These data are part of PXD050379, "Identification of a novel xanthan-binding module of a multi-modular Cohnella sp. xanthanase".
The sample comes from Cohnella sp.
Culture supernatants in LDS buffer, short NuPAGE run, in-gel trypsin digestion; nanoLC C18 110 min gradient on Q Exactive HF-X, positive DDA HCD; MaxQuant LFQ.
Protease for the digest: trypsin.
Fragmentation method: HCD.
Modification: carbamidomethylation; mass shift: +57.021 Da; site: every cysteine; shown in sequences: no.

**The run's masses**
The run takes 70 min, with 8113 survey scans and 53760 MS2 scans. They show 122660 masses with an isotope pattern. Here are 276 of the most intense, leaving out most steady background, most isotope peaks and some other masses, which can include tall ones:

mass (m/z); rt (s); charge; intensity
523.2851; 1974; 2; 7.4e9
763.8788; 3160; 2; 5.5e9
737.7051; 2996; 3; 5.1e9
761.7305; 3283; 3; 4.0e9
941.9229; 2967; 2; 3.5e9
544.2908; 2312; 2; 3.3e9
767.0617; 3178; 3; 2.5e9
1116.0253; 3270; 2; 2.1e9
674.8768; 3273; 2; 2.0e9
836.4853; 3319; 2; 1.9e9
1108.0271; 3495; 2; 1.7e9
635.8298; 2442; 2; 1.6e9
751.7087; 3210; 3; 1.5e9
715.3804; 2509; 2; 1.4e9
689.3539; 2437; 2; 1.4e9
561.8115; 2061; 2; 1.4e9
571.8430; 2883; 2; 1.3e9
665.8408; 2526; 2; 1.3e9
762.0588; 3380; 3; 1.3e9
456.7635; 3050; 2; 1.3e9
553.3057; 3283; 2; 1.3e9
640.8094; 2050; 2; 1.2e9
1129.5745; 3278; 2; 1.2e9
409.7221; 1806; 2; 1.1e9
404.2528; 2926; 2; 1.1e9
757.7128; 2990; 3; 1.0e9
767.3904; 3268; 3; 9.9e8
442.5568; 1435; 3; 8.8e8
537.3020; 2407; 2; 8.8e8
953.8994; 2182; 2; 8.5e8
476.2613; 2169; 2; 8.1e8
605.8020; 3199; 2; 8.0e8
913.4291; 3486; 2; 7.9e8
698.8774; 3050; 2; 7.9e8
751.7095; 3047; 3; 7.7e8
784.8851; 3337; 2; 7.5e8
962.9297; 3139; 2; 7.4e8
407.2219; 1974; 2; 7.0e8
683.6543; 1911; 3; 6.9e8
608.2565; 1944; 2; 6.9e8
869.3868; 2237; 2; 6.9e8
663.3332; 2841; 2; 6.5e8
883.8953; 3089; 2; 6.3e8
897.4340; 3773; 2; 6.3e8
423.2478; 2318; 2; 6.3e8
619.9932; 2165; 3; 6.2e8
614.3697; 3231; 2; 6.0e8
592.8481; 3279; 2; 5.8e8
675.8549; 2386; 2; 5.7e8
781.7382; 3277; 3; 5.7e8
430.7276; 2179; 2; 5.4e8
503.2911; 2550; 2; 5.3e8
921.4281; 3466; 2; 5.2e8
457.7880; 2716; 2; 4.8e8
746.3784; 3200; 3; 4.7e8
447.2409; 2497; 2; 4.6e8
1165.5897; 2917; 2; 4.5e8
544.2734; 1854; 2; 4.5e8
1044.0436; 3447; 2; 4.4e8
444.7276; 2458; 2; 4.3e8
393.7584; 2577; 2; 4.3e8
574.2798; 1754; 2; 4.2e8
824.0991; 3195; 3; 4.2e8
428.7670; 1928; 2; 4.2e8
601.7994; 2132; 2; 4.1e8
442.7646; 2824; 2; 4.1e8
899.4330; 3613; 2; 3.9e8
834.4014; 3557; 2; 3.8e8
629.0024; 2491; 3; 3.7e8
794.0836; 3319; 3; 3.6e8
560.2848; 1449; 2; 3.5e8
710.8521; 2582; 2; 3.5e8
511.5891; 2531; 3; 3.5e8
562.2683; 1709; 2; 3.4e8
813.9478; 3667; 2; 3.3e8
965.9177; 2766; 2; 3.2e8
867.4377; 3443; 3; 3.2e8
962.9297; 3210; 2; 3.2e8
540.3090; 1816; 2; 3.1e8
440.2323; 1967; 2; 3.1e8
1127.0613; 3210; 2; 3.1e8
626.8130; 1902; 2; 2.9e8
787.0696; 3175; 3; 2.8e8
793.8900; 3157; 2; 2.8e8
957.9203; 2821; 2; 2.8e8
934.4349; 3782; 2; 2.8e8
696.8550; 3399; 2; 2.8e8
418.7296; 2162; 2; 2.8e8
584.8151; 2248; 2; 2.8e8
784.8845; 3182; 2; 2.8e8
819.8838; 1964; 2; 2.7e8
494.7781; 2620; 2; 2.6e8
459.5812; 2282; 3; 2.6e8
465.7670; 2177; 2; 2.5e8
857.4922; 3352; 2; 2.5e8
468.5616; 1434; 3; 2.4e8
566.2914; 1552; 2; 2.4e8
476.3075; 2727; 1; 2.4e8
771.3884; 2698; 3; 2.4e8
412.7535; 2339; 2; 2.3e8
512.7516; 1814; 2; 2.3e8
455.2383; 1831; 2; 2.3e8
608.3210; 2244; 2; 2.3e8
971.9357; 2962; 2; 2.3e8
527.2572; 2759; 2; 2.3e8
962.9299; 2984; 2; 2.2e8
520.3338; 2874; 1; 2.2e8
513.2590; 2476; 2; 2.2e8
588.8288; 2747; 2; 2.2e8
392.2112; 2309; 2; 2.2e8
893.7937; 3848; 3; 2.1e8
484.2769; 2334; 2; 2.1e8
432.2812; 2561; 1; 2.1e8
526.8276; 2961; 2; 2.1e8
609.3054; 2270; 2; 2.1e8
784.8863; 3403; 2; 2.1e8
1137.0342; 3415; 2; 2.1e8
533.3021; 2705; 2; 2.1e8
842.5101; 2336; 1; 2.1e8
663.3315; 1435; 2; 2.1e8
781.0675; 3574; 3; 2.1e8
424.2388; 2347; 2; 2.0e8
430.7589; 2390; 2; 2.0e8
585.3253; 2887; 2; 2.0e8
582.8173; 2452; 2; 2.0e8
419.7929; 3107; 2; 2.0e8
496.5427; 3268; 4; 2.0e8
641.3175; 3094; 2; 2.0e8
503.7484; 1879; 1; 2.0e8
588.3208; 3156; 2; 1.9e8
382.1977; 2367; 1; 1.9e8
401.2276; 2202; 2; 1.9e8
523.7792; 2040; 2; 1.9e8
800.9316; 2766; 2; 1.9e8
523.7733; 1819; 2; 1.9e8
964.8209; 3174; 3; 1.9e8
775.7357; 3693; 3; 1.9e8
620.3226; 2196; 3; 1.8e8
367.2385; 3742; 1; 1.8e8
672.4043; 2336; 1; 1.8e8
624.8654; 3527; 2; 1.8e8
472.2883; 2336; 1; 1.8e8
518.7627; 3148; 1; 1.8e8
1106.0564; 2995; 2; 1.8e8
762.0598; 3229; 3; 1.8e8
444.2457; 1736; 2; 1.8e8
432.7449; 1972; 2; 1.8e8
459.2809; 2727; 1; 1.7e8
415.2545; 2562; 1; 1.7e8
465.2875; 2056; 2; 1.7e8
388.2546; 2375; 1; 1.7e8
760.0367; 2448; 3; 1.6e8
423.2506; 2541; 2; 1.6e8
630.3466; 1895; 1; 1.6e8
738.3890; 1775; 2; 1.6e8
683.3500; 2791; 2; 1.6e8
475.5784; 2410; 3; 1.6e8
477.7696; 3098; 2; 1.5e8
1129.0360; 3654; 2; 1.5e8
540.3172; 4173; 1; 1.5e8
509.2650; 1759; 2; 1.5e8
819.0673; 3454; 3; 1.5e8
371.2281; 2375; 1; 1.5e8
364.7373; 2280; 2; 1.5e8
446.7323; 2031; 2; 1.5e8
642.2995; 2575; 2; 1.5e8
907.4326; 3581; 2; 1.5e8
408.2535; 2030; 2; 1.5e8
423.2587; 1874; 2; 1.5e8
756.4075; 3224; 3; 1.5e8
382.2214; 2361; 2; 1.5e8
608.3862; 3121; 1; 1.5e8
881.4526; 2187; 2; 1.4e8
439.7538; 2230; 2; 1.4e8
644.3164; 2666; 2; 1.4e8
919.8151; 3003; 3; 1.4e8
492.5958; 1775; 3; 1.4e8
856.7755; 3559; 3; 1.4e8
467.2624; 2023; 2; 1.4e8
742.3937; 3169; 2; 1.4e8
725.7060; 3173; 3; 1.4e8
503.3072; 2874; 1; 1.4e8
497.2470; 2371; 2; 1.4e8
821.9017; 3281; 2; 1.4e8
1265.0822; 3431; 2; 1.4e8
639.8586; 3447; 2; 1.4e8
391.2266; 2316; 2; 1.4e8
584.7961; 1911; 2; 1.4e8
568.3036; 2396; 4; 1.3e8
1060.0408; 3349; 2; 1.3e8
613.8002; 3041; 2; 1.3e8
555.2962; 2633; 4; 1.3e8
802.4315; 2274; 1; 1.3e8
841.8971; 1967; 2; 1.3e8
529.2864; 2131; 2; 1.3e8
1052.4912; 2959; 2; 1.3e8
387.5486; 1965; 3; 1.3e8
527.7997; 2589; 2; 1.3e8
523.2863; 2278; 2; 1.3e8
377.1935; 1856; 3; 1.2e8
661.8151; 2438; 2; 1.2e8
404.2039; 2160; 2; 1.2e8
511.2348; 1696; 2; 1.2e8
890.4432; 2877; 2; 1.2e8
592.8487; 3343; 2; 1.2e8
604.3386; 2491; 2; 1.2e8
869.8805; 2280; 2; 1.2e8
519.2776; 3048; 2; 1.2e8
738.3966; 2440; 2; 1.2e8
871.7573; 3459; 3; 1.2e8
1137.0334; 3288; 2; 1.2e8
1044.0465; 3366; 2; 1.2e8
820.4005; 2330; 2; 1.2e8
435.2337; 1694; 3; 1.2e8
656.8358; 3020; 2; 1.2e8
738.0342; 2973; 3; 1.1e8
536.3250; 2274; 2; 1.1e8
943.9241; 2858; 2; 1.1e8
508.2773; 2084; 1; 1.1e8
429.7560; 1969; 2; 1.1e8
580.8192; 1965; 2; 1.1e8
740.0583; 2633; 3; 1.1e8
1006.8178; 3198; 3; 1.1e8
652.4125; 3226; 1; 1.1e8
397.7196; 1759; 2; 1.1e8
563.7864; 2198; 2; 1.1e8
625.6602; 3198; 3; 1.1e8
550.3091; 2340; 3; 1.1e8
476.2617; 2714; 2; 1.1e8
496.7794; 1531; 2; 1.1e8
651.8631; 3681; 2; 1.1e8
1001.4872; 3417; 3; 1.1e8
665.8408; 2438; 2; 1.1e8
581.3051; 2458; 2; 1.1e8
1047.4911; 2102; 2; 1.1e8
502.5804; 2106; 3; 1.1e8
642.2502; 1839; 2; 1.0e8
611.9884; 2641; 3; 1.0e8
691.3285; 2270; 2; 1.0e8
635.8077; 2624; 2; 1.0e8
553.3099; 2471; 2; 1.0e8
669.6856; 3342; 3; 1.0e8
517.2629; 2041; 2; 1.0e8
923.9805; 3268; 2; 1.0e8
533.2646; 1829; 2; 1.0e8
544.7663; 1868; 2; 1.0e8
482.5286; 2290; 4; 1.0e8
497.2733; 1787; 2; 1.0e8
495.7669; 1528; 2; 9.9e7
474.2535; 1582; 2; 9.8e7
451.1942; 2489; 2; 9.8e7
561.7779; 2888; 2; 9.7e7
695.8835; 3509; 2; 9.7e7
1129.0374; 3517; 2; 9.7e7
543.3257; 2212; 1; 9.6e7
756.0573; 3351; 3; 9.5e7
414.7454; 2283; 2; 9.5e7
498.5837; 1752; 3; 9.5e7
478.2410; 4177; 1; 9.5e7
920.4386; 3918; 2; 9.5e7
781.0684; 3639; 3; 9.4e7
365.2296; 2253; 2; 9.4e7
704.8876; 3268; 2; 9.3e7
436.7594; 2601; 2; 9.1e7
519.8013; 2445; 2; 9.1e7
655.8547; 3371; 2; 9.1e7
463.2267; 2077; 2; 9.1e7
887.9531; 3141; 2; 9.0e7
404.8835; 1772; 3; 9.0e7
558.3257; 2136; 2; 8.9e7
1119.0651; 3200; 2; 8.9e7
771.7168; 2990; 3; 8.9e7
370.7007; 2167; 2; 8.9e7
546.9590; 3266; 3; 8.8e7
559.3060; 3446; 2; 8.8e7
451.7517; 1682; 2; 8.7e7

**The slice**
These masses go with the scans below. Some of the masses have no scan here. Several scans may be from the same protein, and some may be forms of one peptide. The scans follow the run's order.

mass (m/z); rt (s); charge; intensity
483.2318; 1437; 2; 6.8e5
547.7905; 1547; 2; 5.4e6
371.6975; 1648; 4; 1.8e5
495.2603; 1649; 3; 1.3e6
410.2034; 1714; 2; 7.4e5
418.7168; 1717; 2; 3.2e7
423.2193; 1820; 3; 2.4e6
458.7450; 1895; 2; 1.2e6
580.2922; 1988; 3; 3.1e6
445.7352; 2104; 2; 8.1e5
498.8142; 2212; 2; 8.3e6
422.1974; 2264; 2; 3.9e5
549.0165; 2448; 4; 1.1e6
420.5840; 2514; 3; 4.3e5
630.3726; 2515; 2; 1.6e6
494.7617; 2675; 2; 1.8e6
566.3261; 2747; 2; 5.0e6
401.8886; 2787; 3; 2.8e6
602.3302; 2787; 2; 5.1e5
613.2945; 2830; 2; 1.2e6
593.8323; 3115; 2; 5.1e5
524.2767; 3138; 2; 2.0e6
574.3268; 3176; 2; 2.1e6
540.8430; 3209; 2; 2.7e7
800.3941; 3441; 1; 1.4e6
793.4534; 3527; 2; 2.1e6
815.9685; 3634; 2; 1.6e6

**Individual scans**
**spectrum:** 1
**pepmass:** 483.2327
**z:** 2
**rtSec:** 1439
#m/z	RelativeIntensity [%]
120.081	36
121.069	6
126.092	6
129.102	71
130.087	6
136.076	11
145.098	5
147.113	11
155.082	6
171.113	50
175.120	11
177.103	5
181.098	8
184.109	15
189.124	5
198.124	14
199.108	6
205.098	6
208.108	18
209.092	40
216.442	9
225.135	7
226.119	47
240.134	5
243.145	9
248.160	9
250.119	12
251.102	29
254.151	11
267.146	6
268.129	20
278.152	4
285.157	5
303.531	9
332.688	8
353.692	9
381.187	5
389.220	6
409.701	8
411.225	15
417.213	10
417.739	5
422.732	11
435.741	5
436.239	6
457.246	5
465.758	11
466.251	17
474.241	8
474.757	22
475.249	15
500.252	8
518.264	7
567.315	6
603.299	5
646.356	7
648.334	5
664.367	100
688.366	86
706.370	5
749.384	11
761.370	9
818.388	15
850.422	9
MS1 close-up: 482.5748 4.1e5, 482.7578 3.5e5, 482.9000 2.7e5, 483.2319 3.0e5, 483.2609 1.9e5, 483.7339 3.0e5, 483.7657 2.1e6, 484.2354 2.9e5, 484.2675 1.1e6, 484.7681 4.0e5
Best match: FGGTQYHR
Confidence: 0.90
Protein: succinate dehydrogenase (sdhA, A0ABT6TDD2, Cohnella hashimotonis)
Peak labels: 120.081 (Imm-F); 136.076 (Imm-Y); 175.120 (y1); 177.103 (a2); 205.098 (b2); 381.187 (y6²⁺); 409.701 (y7²⁺); 475.249 (y3); 603.299 (y4); 761.370 (y6); 818.388 (y7)

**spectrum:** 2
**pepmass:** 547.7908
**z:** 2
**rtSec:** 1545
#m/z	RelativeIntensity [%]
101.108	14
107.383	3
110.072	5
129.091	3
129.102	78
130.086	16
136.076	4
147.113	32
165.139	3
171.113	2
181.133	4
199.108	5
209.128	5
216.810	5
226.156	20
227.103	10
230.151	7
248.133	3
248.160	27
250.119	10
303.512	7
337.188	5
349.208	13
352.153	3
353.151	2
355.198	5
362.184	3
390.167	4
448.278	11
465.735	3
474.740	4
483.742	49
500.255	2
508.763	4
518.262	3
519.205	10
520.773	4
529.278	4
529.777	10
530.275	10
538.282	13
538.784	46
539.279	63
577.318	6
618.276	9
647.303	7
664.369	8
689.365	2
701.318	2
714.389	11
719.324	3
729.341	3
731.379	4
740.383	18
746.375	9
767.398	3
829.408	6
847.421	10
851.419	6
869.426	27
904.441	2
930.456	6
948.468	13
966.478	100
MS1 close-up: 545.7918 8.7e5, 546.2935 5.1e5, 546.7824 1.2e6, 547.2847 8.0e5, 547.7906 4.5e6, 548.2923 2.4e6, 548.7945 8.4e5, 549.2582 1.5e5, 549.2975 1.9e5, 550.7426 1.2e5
Best match: KPEYEVTTK
Confidence: 0.99
Protein: Efflux RND transporter periplasmic adaptor subunit (KB449_16190, A0ABT6TI65, Cohnella hashimotonis)
Peak labels: 101.108 (a1); 129.102 (y1-H2O); 130.086 (y1-NH3); 136.076 (Imm-Y); 147.113 (y1); 199.108 (PE-CO internal); 209.128 (b2-NH3); 226.156 (b2); 227.103 (PE internal); 230.151 (y2-H2O); 248.160 (y2); 337.188 (b3-H2O); 349.208 (y3); 355.198 (b3); 362.184 (y6-NH3²⁺); 390.167 (PEY internal); 448.278 (y4); 465.735 (b8-H2O²⁺); 474.740 (b8²⁺); 483.742 (y8²⁺); 500.255 (b4-H2O); 518.262 (b4); 519.205 (PEYE internal); 538.784 (p-H2O²⁺); 539.279 (p-NH3²⁺); 577.318 (y5); 618.276 (PEYEV internal); 647.303 (b5); 719.324 (PEYEVT internal); 729.341 (b6-NH3); 740.383 (y6); 746.375 (b6); 829.408 (b7-H2O); 847.421 (b7); 851.419 (y7-H2O); 869.426 (y7); 930.456 (b8-H2O); 948.468 (b8); 966.478 (y8)

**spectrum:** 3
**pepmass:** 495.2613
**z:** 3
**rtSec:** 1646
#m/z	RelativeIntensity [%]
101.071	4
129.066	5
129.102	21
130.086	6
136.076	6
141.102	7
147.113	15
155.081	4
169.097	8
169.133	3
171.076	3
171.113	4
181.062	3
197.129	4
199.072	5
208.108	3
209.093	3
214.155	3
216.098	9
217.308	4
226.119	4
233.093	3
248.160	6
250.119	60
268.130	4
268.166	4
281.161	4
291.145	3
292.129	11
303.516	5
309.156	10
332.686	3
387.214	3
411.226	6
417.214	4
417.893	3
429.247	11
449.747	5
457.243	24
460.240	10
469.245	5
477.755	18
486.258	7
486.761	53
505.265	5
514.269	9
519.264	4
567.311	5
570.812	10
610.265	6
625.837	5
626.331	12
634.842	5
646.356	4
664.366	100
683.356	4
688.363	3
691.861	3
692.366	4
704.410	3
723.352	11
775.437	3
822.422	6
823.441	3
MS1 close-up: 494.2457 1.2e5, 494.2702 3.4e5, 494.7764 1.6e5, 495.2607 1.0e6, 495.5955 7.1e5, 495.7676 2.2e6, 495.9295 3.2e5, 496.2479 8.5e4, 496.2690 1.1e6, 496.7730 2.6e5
Best match: TNQIEGHFKPGQK
Confidence: 0.99
Protein: Orotate phosphoribosyltransferase (pyrE, A0ABT6TIJ4, Cohnella hashimotonis)
Peak labels: 101.071 (Imm-Q); 129.102 (y1-H2O); 130.086 (y1-NH3); 147.113 (y1); 199.072 (b2-NH3); 216.098 (b2); 429.247 (y4); 449.747 (y8²⁺); 457.243 (b4); 505.265 (y9-H2O²⁺); 514.269 (y9²⁺); 519.264 (b9-H2O²⁺); 570.812 (y10²⁺); 625.837 (y11-H2O²⁺); 626.331 (y11-NH3²⁺); 634.842 (y11²⁺); 683.356 (y12-NH3²⁺); 691.861 (y12²⁺); 692.366 (y12²⁺ isotope); 704.410 (y6)

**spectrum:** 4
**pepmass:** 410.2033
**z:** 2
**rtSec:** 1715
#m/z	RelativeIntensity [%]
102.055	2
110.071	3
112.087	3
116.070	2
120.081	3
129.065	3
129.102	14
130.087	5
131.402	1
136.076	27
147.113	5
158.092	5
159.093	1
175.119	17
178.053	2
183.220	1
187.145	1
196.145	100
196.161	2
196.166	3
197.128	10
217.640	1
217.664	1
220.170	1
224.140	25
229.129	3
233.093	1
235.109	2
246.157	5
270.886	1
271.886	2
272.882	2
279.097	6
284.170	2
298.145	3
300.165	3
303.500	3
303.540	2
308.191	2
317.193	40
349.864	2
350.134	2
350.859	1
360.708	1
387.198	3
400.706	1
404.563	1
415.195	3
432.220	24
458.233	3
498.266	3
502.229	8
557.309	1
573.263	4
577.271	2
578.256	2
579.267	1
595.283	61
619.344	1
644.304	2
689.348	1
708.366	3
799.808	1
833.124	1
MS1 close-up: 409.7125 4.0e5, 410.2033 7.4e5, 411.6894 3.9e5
Best match: (pyro)-QIYDAAR
Confidence: 0.99
Protein: Type II secretion system protein (KB449_05070, A0ABT6TDA9, Cohnella hashimotonis)
Peak labels: 112.087 (Imm-R-NH3); 136.076 (Imm-Y); 158.092 (y1-NH3); 159.093 (y1-NH3 isotope); 175.119 (y1); 197.128 (a2); 229.129 (y2-NH3); 246.157 (y2); 279.097 (YD internal); 298.145 (y5²⁺); 300.165 (y3-NH3); 317.193 (y3); 350.134 (YDA internal); 415.195 (y4-NH3); 432.220 (y4); 577.271 (y5-H2O); 578.256 (y5-NH3); 595.283 (y5); 708.366 (y6)

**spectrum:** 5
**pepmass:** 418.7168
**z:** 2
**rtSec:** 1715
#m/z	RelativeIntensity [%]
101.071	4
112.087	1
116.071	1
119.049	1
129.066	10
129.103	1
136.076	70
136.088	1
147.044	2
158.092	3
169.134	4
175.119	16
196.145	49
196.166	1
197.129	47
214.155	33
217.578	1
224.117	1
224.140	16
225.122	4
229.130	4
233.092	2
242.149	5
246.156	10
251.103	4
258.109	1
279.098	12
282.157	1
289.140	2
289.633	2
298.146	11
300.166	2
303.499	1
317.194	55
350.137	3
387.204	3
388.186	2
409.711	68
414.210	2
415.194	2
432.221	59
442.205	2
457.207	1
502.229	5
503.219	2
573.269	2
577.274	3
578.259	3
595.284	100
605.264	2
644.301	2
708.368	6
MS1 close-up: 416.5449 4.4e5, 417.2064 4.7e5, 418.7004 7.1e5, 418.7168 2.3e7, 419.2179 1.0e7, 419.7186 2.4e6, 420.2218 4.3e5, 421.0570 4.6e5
Against scan 4, this peptide measures about 17.03 Da heavier. The peaks in common include scan 4's y1, y2, y3, y4, y5, y5²⁺ and y6.
Best match: QIYDAAR
Confidence: 0.99
Protein: Type II secretion system protein (KB449_05070, A0ABT6TDA9, Cohnella hashimotonis)
Peak labels: 101.071 (a1); 112.087 (Imm-R-NH3); 136.076 (Imm-Y); 158.092 (y1-NH3); 175.119 (y1); 214.155 (a2); 224.140 (b2-H2O); 225.122 (b2-NH3); 229.130 (y2-NH3); 242.149 (b2); 246.156 (y2); 251.103 (YD-CO internal); 258.109 (DAA internal); 279.098 (YD internal); 289.140 (y5-H2O²⁺); 289.633 (y5-NH3²⁺); 298.146 (y5²⁺); 300.166 (y3-NH3); 317.194 (y3); 350.137 (YDA internal); 387.204 (b3-H2O); 388.186 (b3-NH3); 409.711 (p-H2O²⁺); 414.210 (y4-H2O); 415.194 (y4-NH3); 432.221 (y4); 502.229 (b4-H2O); 503.219 (b4-NH3); 573.269 (b5-H2O); 577.274 (y5-H2O); 578.259 (y5-NH3); 595.284 (y5); 644.301 (b6-H2O); 708.368 (y6)

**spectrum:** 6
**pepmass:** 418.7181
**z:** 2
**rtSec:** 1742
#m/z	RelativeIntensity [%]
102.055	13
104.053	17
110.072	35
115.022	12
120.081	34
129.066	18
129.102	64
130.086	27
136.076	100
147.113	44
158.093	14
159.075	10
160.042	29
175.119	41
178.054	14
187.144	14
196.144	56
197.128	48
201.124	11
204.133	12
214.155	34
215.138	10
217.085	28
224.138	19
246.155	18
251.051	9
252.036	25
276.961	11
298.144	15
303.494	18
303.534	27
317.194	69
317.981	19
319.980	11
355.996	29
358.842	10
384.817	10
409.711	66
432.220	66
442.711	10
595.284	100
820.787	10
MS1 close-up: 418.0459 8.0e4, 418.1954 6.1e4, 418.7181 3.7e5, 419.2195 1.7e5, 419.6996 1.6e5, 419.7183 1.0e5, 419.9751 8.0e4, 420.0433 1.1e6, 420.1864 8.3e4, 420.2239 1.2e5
Same precursor as scan 5 and at about the same time. Shared peaks include scan 5's y1, y2, y3, y4, y5 and y5²⁺.
Best match: QIYDAAR
Confidence: 0.99
Protein: Type II secretion system protein (KB449_05070, A0ABT6TDA9, Cohnella hashimotonis)
Peak labels: 136.076 (Imm-Y); 158.093 (y1-NH3); 175.119 (y1); 214.155 (a2); 224.138 (b2-H2O); 246.155 (y2); 298.144 (y5²⁺); 317.194 (y3); 409.711 (p-H2O²⁺); 432.220 (y4); 595.284 (y5)

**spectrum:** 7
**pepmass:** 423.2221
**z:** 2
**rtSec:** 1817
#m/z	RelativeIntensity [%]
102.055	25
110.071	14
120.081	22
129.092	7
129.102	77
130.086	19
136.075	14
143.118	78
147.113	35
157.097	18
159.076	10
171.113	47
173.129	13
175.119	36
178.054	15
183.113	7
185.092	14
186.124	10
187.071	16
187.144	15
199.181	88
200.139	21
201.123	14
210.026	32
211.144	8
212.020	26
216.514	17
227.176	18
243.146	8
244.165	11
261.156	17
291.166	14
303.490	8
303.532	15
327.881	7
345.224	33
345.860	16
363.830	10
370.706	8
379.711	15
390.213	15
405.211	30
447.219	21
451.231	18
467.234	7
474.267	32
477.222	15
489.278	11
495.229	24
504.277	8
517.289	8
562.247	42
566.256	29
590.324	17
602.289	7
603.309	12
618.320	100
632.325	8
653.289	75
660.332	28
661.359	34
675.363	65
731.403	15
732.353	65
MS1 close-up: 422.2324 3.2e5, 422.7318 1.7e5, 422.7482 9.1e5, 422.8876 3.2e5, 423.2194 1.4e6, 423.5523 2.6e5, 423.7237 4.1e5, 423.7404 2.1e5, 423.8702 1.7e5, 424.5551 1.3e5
Best match: LGIDGENK
Confidence: 0.95
Protein: succinate dehydrogenase (sdhA, A0ABT6TDD2, Cohnella hashimotonis)
Peak labels: 102.055 (Imm-E); 129.102 (y1-H2O); 130.086 (y1-NH3); 143.118 (a2); 147.113 (y1); 171.113 (b2); 243.146 (y2-H2O); 261.156 (y2); 447.219 (y4); 562.247 (y5); 732.353 (y7)

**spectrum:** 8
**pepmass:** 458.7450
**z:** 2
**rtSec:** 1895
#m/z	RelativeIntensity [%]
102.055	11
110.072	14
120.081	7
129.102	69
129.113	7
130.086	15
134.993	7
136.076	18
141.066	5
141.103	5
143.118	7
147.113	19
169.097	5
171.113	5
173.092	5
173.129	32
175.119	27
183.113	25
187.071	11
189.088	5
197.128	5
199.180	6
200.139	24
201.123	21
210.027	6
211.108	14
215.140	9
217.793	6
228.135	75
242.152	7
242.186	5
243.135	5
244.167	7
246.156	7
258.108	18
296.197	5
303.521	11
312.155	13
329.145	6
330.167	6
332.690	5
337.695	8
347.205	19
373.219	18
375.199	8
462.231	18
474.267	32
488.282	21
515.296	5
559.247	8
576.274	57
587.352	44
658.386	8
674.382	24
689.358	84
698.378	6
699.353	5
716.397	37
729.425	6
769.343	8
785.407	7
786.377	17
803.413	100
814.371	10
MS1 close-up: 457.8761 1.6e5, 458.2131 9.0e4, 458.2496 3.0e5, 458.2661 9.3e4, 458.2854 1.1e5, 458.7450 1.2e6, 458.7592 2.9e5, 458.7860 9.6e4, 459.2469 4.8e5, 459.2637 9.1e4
Best match: ININDTAR
Confidence: 0.99
Protein: succinate dehydrogenase (sdhA, A0ABT6TDD2, Cohnella hashimotonis)
Peak labels: 129.113 (Imm-R); 173.092 (TA internal); 175.119 (y1); 200.139 (a2); 211.108 (b2-NH3); 228.135 (b2); 246.156 (y2); 347.205 (y3); 462.231 (y4); 559.247 (y5-NH3); 576.274 (y5); 689.358 (y6); 786.377 (y7-NH3)

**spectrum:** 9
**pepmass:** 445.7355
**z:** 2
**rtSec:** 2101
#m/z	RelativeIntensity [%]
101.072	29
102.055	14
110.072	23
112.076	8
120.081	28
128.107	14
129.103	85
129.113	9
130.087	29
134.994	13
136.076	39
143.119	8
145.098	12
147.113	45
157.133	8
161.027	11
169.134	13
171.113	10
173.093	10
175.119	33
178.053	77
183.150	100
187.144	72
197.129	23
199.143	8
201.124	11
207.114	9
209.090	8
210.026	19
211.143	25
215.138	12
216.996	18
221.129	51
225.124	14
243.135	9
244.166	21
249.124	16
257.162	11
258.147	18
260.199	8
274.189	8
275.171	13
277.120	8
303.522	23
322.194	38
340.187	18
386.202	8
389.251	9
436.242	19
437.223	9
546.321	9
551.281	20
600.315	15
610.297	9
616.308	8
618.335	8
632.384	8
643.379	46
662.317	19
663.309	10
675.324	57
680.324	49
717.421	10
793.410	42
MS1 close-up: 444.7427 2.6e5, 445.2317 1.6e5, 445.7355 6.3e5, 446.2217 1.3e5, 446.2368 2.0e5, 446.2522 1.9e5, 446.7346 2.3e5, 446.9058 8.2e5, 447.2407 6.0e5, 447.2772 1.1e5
Best match: PIEFEQK
Confidence: 0.99
Protein: Efflux RND transporter periplasmic adaptor subunit (KB449_16190, A0ABT6TI65, Cohnella hashimotonis)
Peak labels: 101.072 (Imm-Q); 102.055 (Imm-E); 120.081 (Imm-F); 129.103 (y1-H2O); 130.087 (y1-NH3); 147.113 (y1); 183.150 (a2); 211.143 (b2); 257.162 (y2-H2O); 258.147 (y2-NH3); 275.171 (y2); 340.187 (b3); 386.202 (y3-H2O); 437.223 (p-NH3²⁺); 551.281 (y4); 662.317 (y5-H2O); 663.309 (y5-NH3); 680.324 (y5); 793.410 (y6)

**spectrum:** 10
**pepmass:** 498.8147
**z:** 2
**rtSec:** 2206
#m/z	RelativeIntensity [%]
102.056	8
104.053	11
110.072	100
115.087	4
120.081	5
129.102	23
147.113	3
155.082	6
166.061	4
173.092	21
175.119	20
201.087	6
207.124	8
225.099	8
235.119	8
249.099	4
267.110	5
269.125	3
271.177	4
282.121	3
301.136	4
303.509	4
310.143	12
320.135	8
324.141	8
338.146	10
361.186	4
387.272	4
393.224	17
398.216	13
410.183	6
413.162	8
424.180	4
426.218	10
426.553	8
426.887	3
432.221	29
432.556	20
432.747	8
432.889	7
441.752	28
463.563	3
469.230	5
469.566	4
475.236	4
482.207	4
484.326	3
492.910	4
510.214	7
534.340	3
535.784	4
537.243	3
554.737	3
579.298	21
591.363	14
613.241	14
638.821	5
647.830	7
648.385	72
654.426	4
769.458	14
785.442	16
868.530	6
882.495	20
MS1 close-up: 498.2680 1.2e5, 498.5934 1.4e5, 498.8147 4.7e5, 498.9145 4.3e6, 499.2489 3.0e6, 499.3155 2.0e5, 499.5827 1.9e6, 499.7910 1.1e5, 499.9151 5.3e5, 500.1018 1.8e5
Best match: KVDAVVIPR
Confidence: 0.90
Protein: Efflux RND transporter periplasmic adaptor subunit (KB449_16190, A0ABT6TI65, Cohnella hashimotonis)
Peak labels: 175.119 (y1); 484.326 (y4); 654.426 (y6); 769.458 (y7); 868.530 (y8)

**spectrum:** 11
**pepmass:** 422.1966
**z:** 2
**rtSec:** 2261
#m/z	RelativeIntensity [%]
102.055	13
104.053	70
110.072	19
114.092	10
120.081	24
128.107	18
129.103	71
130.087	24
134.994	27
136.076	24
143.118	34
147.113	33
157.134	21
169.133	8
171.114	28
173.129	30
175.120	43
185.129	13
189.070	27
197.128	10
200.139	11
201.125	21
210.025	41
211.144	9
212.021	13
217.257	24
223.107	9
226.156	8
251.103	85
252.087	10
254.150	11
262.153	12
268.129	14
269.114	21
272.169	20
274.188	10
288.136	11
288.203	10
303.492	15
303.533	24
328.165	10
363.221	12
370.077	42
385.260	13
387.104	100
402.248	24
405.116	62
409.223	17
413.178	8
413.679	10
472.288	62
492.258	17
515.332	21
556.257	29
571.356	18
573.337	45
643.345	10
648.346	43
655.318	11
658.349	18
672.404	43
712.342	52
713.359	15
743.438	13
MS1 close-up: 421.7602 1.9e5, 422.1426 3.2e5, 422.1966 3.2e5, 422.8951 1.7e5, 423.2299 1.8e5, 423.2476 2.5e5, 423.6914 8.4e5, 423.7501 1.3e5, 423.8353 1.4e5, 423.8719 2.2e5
Best match: MGVM(ox)FSR
Confidence: 0.99
Protein: succinate dehydrogenase (sdhA, A0ABT6TDD2, Cohnella hashimotonis)
Peak labels: 104.053 (Imm-M); 120.081 (Imm-F); 175.120 (y1); 189.070 (b2); 262.153 (y2); 288.136 (b3); 328.165 (y5²⁺); 409.223 (y3); 413.679 (p-NH3²⁺); 492.258 (y4-CH4SO); 556.257 (y4); 648.346 (y6-CH4SO); 655.318 (y5); 712.342 (y6)
Apparently also in the isolation window: VATVSLPR/2 at m/z 421.76, with 171.114 (b2); 385.260 (y3); 472.288 (y4); 571.356 (y5); 672.404 (y6)

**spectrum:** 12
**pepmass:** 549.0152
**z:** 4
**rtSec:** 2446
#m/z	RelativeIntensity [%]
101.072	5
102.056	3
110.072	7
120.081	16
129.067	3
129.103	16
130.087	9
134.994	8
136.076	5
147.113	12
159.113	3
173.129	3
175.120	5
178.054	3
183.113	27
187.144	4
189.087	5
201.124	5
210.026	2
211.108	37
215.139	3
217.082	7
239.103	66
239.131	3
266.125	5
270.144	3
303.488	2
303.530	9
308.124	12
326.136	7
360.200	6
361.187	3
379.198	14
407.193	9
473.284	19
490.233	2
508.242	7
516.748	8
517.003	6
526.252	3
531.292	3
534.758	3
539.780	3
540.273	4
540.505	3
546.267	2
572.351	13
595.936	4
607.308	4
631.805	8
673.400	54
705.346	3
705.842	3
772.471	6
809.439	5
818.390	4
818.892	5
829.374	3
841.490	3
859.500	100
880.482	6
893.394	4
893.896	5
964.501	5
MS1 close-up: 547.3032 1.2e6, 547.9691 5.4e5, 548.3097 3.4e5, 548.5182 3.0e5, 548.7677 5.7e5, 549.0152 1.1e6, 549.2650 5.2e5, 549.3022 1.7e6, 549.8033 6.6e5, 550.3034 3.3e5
Best match: GAHYKPEFPDRNDEEFLK via the M+1 peak
Confidence: 0.50
Other possibilities: GAHYKPEFPDRN(deam)DEEFLK (0.05); something unlisted (0.45)
The 1 Da shift has two readings: isotope or deamidation.
Protein: succinate dehydrogenase (sdhA, A0ABT6TDD2, Cohnella hashimotonis), if the peptide is right
Peak labels, assuming the first: 101.072 (a2); 102.056 (Imm-E); 110.072 (Imm-H); 120.081 (Imm-F); 129.067 (b2); 129.103 (y1-H2O); 130.087 (y1-NH3); 136.076 (Imm-Y); 147.113 (y1); 266.125 (b3); 270.144 (b5-H2O²⁺); 595.936 (b15³⁺); 631.805 (y10²⁺); 705.346 (y11²⁺); 705.842 (y11²⁺ isotope); 818.390 (y13²⁺); 818.892 (y13²⁺ isotope); 893.394 (b15²⁺); 893.896 (b15²⁺ isotope)

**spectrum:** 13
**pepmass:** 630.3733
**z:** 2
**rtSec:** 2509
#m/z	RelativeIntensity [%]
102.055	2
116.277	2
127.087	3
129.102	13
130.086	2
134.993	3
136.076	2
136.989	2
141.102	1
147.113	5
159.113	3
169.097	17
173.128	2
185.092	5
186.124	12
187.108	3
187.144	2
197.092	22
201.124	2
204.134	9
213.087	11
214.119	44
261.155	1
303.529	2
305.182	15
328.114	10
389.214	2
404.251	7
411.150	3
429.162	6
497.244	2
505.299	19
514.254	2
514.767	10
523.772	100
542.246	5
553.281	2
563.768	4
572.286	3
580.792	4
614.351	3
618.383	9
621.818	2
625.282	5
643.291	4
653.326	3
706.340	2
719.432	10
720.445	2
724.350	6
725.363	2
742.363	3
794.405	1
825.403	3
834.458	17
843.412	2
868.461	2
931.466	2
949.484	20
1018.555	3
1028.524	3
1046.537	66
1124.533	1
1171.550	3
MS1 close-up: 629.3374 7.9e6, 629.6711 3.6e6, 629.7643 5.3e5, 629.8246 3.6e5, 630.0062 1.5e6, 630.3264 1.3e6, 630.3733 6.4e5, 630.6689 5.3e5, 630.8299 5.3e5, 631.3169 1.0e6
Best match: KLYIQPGDVVK
Confidence: 0.90
Protein: Efflux RND transporter periplasmic adaptor subunit (KB449_16190, A0ABT6TI65, Cohnella hashimotonis)
Peak labels: 129.102 (y1-H2O); 130.086 (y1-NH3); 136.076 (Imm-Y); 147.113 (y1); 614.351 (y6); 1018.555 (y9)

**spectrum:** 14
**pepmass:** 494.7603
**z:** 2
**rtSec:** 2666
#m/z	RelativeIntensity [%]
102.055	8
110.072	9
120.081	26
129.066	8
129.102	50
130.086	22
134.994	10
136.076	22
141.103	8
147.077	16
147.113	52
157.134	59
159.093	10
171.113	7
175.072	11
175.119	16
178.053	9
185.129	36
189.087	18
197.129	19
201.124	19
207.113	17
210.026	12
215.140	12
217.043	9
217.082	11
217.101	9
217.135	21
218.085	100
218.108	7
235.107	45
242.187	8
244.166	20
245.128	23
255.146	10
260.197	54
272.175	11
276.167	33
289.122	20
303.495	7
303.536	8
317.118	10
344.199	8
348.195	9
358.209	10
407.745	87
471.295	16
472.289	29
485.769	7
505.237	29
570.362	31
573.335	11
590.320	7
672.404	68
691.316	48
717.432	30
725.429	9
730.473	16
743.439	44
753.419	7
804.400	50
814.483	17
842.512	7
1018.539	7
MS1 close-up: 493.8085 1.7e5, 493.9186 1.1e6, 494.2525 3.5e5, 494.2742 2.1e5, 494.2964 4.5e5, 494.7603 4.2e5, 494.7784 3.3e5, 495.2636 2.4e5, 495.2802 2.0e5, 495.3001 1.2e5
Best match: AILWNDTR
Confidence: 0.75
Other possibilities: something unlisted (0.25)
Protein: Xylulose kinase (xylB, A0A3D9IQM7, Cohnella phaseoli), if the peptide is right
Peak labels: 157.134 (a2); 159.093 (Imm-W); 175.119 (y1); 185.129 (b2); 276.167 (y2); 505.237 (y4); 691.316 (y5); 804.400 (y6)
Apparently also in the isolation window: SSPFVINPK/2 at m/z 494.78, with 147.113 (y1); 175.072 (b2); 244.166 (y2); 358.209 (y3); 471.295 (y4); 570.362 (y5); 717.432 (y6); 814.483 (y7)

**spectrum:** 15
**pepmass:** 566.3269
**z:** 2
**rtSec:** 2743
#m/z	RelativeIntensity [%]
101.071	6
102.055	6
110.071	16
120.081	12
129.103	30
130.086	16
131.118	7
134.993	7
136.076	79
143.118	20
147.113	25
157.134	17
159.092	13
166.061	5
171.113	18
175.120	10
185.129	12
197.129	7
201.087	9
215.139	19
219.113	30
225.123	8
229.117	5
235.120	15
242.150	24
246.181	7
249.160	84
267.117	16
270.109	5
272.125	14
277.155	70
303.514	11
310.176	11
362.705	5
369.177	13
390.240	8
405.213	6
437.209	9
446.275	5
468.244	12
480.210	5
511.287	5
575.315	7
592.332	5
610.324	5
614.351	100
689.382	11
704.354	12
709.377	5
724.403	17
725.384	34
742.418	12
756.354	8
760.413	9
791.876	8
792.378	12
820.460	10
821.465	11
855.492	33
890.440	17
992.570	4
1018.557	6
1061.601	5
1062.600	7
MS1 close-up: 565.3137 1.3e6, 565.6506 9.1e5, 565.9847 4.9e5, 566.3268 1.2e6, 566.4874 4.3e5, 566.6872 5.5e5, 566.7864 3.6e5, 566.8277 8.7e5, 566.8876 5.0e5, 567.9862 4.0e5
Relative to scan 13, this peptide measures about 128.09 Da lighter. Recurring here: scan 13's y1, y6 and y9.
Best match: LYIQPGDVVK
Confidence: 0.99
Protein: Efflux RND transporter periplasmic adaptor subunit (KB449_16190, A0ABT6TI65, Cohnella hashimotonis)
Peak labels: 101.071 (Imm-Q); 129.103 (y1-H2O); 130.086 (y1-NH3); 136.076 (Imm-Y); 147.113 (y1); 242.150 (IQ internal); 246.181 (y2); 249.160 (a2); 270.109 (PGD internal); 272.125 (GDV internal); 277.155 (b2); 362.705 (y7-H2O²⁺); 369.177 (PGDV internal); 390.240 (b3); 405.213 (YIQ internal); 468.244 (PGDVV internal); 614.351 (y6); 724.403 (y7-H2O); 725.384 (y7-NH3); 742.418 (y7); 855.492 (y8); 1018.557 (y9)

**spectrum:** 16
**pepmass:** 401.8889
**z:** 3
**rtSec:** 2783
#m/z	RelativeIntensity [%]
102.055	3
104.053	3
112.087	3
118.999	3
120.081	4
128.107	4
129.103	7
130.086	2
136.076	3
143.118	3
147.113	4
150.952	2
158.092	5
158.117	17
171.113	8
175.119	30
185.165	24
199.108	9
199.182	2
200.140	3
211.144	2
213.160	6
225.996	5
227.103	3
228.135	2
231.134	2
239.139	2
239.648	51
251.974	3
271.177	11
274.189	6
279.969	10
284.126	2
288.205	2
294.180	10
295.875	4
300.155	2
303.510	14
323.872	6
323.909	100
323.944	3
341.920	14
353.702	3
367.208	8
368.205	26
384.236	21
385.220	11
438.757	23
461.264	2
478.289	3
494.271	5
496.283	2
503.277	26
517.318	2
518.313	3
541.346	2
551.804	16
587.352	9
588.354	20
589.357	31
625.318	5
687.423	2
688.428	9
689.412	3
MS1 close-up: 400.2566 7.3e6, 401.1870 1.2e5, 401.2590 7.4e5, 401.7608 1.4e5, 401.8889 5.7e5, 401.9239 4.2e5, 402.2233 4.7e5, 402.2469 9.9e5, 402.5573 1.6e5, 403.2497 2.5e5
Best match: TPEGLLDFRR
Confidence: 0.99
Protein: succinate dehydrogenase (sdhA, A0ABT6TDD2, Cohnella hashimotonis)
Peak labels: 102.055 (Imm-E); 112.087 (Imm-R-NH3); 120.081 (Imm-F); 158.092 (y1-NH3); 171.113 (a2); 175.119 (y1); 199.108 (b2); 231.134 (y3-NH3²⁺); 239.648 (y3²⁺); 284.126 (PEG internal); 300.155 (a3); 353.702 (y5²⁺); 368.205 (y9³⁺); 438.757 (y7²⁺); 461.264 (y3-NH3); 478.289 (y3); 494.271 (y8-H2O²⁺); 503.277 (y8²⁺); 551.804 (y9²⁺); 625.318 (PEGLLD internal)

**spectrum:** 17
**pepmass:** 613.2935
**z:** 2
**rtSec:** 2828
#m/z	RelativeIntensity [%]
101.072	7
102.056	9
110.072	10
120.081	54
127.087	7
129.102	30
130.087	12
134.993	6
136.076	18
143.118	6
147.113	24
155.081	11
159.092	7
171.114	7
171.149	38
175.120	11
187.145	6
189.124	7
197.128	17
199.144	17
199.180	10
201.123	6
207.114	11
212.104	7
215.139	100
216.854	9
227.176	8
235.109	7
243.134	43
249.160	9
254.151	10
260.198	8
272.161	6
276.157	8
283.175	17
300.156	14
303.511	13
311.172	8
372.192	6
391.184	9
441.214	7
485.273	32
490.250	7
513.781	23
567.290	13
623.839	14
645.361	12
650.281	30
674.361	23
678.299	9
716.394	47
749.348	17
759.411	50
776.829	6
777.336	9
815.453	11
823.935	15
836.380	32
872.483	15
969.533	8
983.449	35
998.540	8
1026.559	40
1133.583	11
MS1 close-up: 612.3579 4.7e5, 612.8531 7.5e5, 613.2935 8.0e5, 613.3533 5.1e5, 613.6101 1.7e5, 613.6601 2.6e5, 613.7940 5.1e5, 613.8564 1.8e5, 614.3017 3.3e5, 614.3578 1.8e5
Best match: EIFSVCVDQ(deam)K
Confidence: 0.99
Protein: succinate dehydrogenase (sdhA, A0ABT6TDD2, Cohnella hashimotonis)
Peak labels: 102.056 (a1); 120.081 (Imm-F); 129.102 (y1-H2O); 130.087 (y1-NH3); 147.113 (y1); 215.139 (a2); 243.134 (b2); 276.157 (y2); 372.192 (b3-H2O); 391.184 (y3); 490.250 (y4); 650.281 (y5); 749.348 (y6); 836.380 (y7); 983.449 (y8)

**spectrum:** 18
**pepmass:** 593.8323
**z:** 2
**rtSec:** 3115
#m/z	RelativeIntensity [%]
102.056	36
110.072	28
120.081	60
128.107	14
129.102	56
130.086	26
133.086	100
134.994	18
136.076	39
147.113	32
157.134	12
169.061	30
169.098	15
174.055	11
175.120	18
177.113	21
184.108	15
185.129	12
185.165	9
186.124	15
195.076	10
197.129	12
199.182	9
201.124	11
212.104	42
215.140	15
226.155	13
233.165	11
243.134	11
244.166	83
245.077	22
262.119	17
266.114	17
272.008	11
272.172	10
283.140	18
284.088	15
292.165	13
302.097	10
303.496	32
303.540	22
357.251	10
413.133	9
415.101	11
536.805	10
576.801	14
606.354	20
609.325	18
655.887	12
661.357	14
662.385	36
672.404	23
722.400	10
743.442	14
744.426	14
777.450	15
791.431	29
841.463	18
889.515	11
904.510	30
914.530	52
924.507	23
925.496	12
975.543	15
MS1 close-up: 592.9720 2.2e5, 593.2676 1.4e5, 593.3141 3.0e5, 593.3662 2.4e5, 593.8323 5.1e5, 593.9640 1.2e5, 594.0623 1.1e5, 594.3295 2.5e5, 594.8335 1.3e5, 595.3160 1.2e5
Best match: NPALEGFTLPK
Confidence: 0.90
Protein: Xylulose kinase (xylB, A0A3D9IQM7, Cohnella phaseoli)
Peak labels: 102.056 (Imm-E); 120.081 (Imm-F); 129.102 (y1-H2O); 130.086 (y1-NH3); 147.113 (y1); 184.108 (a2); 195.076 (b2-NH3); 212.104 (b2); 226.155 (y2-H2O); 244.166 (y2); 266.114 (b3-NH3); 283.140 (b3); 357.251 (y3); 536.805 (y10²⁺); 662.385 (y6); 791.431 (y7); 904.510 (y8); 975.543 (y9)

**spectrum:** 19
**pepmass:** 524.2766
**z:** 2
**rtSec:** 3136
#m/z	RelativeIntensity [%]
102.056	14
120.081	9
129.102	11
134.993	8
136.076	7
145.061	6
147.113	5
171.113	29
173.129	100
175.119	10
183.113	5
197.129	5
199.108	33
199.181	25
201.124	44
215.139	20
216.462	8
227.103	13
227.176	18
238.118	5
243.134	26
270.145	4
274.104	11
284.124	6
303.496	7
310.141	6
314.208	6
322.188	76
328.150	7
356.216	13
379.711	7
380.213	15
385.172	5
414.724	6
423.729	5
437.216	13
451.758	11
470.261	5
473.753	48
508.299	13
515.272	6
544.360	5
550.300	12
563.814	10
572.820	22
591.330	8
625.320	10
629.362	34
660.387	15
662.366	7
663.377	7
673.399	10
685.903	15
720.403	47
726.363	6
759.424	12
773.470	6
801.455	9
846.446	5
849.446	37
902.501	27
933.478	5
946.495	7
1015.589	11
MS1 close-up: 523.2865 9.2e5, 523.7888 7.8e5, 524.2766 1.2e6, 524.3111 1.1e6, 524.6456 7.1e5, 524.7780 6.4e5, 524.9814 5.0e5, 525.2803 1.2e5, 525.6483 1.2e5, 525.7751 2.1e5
Against scan 16, the neutral mass is about 156.11 Da lighter. The peaks in common include that scan's b2 and y1. Moved by the same mass, divided by the ion's charge: that scan's y3 to 322.188 (y2 here), y9²⁺ to 473.753 (y8²⁺ here).
Best match: TPEGLLDFR
Confidence: 0.99
Protein: succinate dehydrogenase (sdhA, A0ABT6TDD2, Cohnella hashimotonis)
Peak labels: 102.056 (Imm-E); 120.081 (Imm-F); 171.113 (a2); 175.119 (y1); 199.108 (b2); 284.124 (PEG internal); 310.141 (b3-H2O); 322.188 (y2); 328.150 (b3); 385.172 (b4); 437.216 (y3); 473.753 (y8²⁺); 515.272 (p-H2O²⁺); 550.300 (y4); 625.320 (PEGLLD internal); 663.377 (y5); 720.403 (y6); 726.363 (b7); 849.446 (y7); 946.495 (y8)

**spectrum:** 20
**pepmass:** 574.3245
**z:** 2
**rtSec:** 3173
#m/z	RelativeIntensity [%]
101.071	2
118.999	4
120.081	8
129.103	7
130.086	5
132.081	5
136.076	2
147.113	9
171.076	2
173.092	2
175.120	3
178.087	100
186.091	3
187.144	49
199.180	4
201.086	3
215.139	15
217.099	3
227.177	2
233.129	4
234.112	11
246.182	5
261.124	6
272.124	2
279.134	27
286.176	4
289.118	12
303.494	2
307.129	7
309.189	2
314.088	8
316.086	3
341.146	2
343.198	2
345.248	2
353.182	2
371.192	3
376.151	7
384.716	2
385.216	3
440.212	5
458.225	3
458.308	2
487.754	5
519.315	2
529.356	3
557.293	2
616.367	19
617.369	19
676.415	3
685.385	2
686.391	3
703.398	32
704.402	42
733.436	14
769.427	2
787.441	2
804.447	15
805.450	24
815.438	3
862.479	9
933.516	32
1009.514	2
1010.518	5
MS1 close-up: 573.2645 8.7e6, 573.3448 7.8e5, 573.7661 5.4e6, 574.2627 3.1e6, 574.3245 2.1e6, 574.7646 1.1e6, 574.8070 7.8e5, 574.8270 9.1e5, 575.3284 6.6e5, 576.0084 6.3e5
Best match: TIAEGFAAVIR
Confidence: 0.90
Protein: Orotate phosphoribosyltransferase (pyrE, A0ABT6TIJ4, Cohnella hashimotonis)
Peak labels: 120.081 (Imm-F); 175.120 (y1); 187.144 (a2); 215.139 (b2); 286.176 (b3); 371.192 (IAEG internal); 458.308 (y4); 676.415 (y6); 733.436 (y7); 862.479 (y8); 933.516 (y9)

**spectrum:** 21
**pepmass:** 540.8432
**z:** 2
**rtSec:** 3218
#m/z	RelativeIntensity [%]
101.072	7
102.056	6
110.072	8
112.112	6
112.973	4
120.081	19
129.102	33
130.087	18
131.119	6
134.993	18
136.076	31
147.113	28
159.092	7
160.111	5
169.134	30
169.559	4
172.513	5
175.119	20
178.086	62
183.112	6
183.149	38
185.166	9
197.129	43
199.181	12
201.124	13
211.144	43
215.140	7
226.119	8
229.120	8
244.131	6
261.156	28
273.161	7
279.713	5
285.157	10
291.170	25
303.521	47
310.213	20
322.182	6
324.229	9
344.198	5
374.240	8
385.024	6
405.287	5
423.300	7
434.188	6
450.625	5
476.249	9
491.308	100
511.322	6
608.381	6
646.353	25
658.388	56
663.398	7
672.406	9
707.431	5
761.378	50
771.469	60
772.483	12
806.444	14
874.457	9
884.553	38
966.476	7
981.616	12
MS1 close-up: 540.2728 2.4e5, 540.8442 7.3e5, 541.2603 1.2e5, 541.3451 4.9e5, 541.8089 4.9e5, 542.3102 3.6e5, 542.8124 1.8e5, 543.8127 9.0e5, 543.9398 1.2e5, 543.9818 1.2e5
Best match: VPLIGNIINK
Confidence: 0.99
Protein: Type II secretion system protein (KB449_05070, A0ABT6TDA9, Cohnella hashimotonis)
Peak labels: 129.102 (y1-H2O); 130.087 (y1-NH3); 147.113 (y1); 169.134 (a2); 183.149 (PL-CO internal); 197.129 (b2); 211.144 (PL internal); 244.131 (y2-NH3); 261.156 (y2); 285.157 (IGN internal); 310.213 (b3); 324.229 (PLI internal); 374.240 (y3); 405.287 (b4-H2O); 423.300 (b4); 491.308 (y9²⁺); 608.381 (PLIGNI internal); 658.388 (y6); 771.469 (y7); 884.553 (y8); 981.616 (y9)

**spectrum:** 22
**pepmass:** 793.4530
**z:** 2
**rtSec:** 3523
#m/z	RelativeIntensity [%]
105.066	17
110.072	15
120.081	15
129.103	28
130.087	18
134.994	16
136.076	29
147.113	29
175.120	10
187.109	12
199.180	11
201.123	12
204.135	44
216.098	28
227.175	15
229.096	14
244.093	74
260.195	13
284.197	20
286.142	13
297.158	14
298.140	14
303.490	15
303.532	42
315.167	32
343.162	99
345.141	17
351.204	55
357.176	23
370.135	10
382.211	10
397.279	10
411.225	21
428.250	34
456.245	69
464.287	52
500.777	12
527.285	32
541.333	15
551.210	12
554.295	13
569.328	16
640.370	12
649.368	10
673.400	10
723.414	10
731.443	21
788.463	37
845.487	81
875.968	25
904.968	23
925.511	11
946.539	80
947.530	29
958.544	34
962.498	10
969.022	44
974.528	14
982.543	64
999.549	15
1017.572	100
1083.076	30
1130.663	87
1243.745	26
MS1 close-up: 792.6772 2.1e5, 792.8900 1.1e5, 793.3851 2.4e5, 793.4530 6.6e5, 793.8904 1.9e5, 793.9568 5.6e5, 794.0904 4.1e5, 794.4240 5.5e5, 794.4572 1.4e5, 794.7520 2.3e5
Best match: GDAVILATGGPGIIFGK
Confidence: 0.99
Protein: succinate dehydrogenase (sdhA, A0ABT6TDD2, Cohnella hashimotonis)
Peak labels: 120.081 (Imm-F); 129.103 (y1-H2O); 130.087 (y1-NH3); 147.113 (y1); 187.109 (y2-NH3); 199.180 (IL-CO internal); 204.135 (y2); 216.098 (a3); 227.175 (IL internal); 244.093 (b3); 284.197 (AVI internal); 286.142 (DAV internal); 315.167 (a4); 343.162 (b4); 351.204 (y3); 397.279 (AVIL internal); 428.250 (a5); 456.245 (b5); 464.287 (y4); 500.777 (y11-NH3²⁺); 541.333 (a6); 569.328 (b6); 640.370 (b7); 723.414 (b8-H2O); 731.443 (y7); 788.463 (y8); 845.487 (y9); 946.539 (y10); 999.549 (y11-H2O); 1017.572 (y11); 1130.663 (y12); 1243.745 (y13)

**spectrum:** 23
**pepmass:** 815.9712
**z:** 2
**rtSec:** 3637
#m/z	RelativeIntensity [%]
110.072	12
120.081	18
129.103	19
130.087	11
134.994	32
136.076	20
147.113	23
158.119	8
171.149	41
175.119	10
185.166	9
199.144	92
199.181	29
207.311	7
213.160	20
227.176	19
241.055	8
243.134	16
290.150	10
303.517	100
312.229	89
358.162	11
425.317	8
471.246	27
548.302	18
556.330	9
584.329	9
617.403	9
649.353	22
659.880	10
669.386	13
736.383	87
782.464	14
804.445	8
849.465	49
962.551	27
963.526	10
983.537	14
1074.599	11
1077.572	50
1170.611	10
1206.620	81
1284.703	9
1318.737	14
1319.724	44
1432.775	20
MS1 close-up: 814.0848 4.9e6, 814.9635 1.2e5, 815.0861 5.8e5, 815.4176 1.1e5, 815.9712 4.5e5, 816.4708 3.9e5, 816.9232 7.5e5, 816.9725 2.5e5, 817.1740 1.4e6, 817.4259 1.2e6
Best match: VVLIEDLISTGGSSLK
Confidence: 0.99
Protein: Orotate phosphoribosyltransferase (pyrE, A0ABT6TIJ4, Cohnella hashimotonis)
Peak labels: 129.103 (y1-H2O); 130.087 (y1-NH3); 147.113 (y1); 171.149 (a2); 185.166 (VL-CO internal); 199.144 (b2); 199.181 (LI-CO internal); 213.160 (VL internal); 227.176 (LI internal); 243.134 (IE internal); 312.229 (b3); 358.162 (IED internal); 425.317 (b4); 471.246 (LIED internal); 548.302 (y6); 649.353 (y7); 669.386 (b6); 736.383 (y8); 782.464 (b7); 849.465 (y9); 962.551 (y10); 1077.572 (y11); 1206.620 (y12); 1284.703 (b13); 1319.724 (y13); 1432.775 (y14)

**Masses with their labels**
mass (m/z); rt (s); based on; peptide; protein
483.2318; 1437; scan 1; FGGTQYHR; sdhA
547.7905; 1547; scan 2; KPEYEVTTK; Efflux RND transporter periplasmic adaptor subunit (A0ABT6TI65)
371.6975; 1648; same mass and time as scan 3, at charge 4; TNQIEGHFKPGQK; pyrE
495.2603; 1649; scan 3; TNQIEGHFKPGQK; pyrE
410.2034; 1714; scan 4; (pyro)-QIYDAAR; Type II secretion system protein (A0ABT6TDA9)
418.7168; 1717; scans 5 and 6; QIYDAAR; Type II secretion system protein (A0ABT6TDA9)
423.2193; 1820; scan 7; LGIDGENK; sdhA
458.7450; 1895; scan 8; ININDTAR; sdhA
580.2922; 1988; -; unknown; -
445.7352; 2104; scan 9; PIEFEQK; Efflux RND transporter periplasmic adaptor subunit (A0ABT6TI65)
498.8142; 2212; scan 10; KVDAVVIPR; Efflux RND transporter periplasmic adaptor subunit (A0ABT6TI65)
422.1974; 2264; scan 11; MGVM(ox)FSR; sdhA
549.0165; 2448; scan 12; GAHYKPEFPDRNDEEFLK via the M+1 peak (only a guess); sdhA, if the peptide is right
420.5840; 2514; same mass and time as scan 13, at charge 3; KLYIQPGDVVK; Efflux RND transporter periplasmic adaptor subunit (A0ABT6TI65)
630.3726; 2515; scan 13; KLYIQPGDVVK; Efflux RND transporter periplasmic adaptor subunit (A0ABT6TI65)
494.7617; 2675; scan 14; AILWNDTR (uncertain); xylB, if the peptide is right
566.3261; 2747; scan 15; LYIQPGDVVK; Efflux RND transporter periplasmic adaptor subunit (A0ABT6TI65)
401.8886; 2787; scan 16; TPEGLLDFRR; sdhA
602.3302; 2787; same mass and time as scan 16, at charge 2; TPEGLLDFRR; sdhA
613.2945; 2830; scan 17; EIFSVCVDQ(deam)K; sdhA
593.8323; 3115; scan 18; NPALEGFTLPK; xylB
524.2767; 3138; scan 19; TPEGLLDFR; sdhA
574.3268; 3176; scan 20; TIAEGFAAVIR; pyrE
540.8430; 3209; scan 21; VPLIGNIINK; Type II secretion system protein (A0ABT6TDA9)
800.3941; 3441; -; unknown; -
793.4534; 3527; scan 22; GDAVILATGGPGIIFGK; sdhA
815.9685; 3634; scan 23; VVLIEDLISTGGSSLK; pyrE

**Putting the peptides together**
- Scans 1, 7, 8, 11, 16, 17, 19 and 22: 8 peptides of succinate dehydrogenase (sdhA, A0ABT6TDD2, Cohnella hashimotonis). These scans cover residues 99-123, 189-205, 291-308 and 489-496 of its 585 residues. Scan 12 may belong here too.
- Scans 2, 9, 10, 13 and 15: 5 peptides of Efflux RND transporter periplasmic adaptor subunit (KB449_16190, A0ABT6TI65, Cohnella hashimotonis). These scans cover residues 61-69, 103-113, 156-162 and 308-316 of its 367 residues.
- Scans 3, 20 and 23: 3 peptides of Orotate phosphoribosyltransferase (pyrE, A0ABT6TIJ4, Cohnella hashimotonis). These scans cover residues 58-68 and 112-140 of its 217 residues.
- Scans 4, 5, 6 and 21: 2 peptides of Type II secretion system protein (KB449_05070, A0ABT6TDA9, Cohnella hashimotonis). These scans cover residues 39-48 and 60-66 of its 162 residues.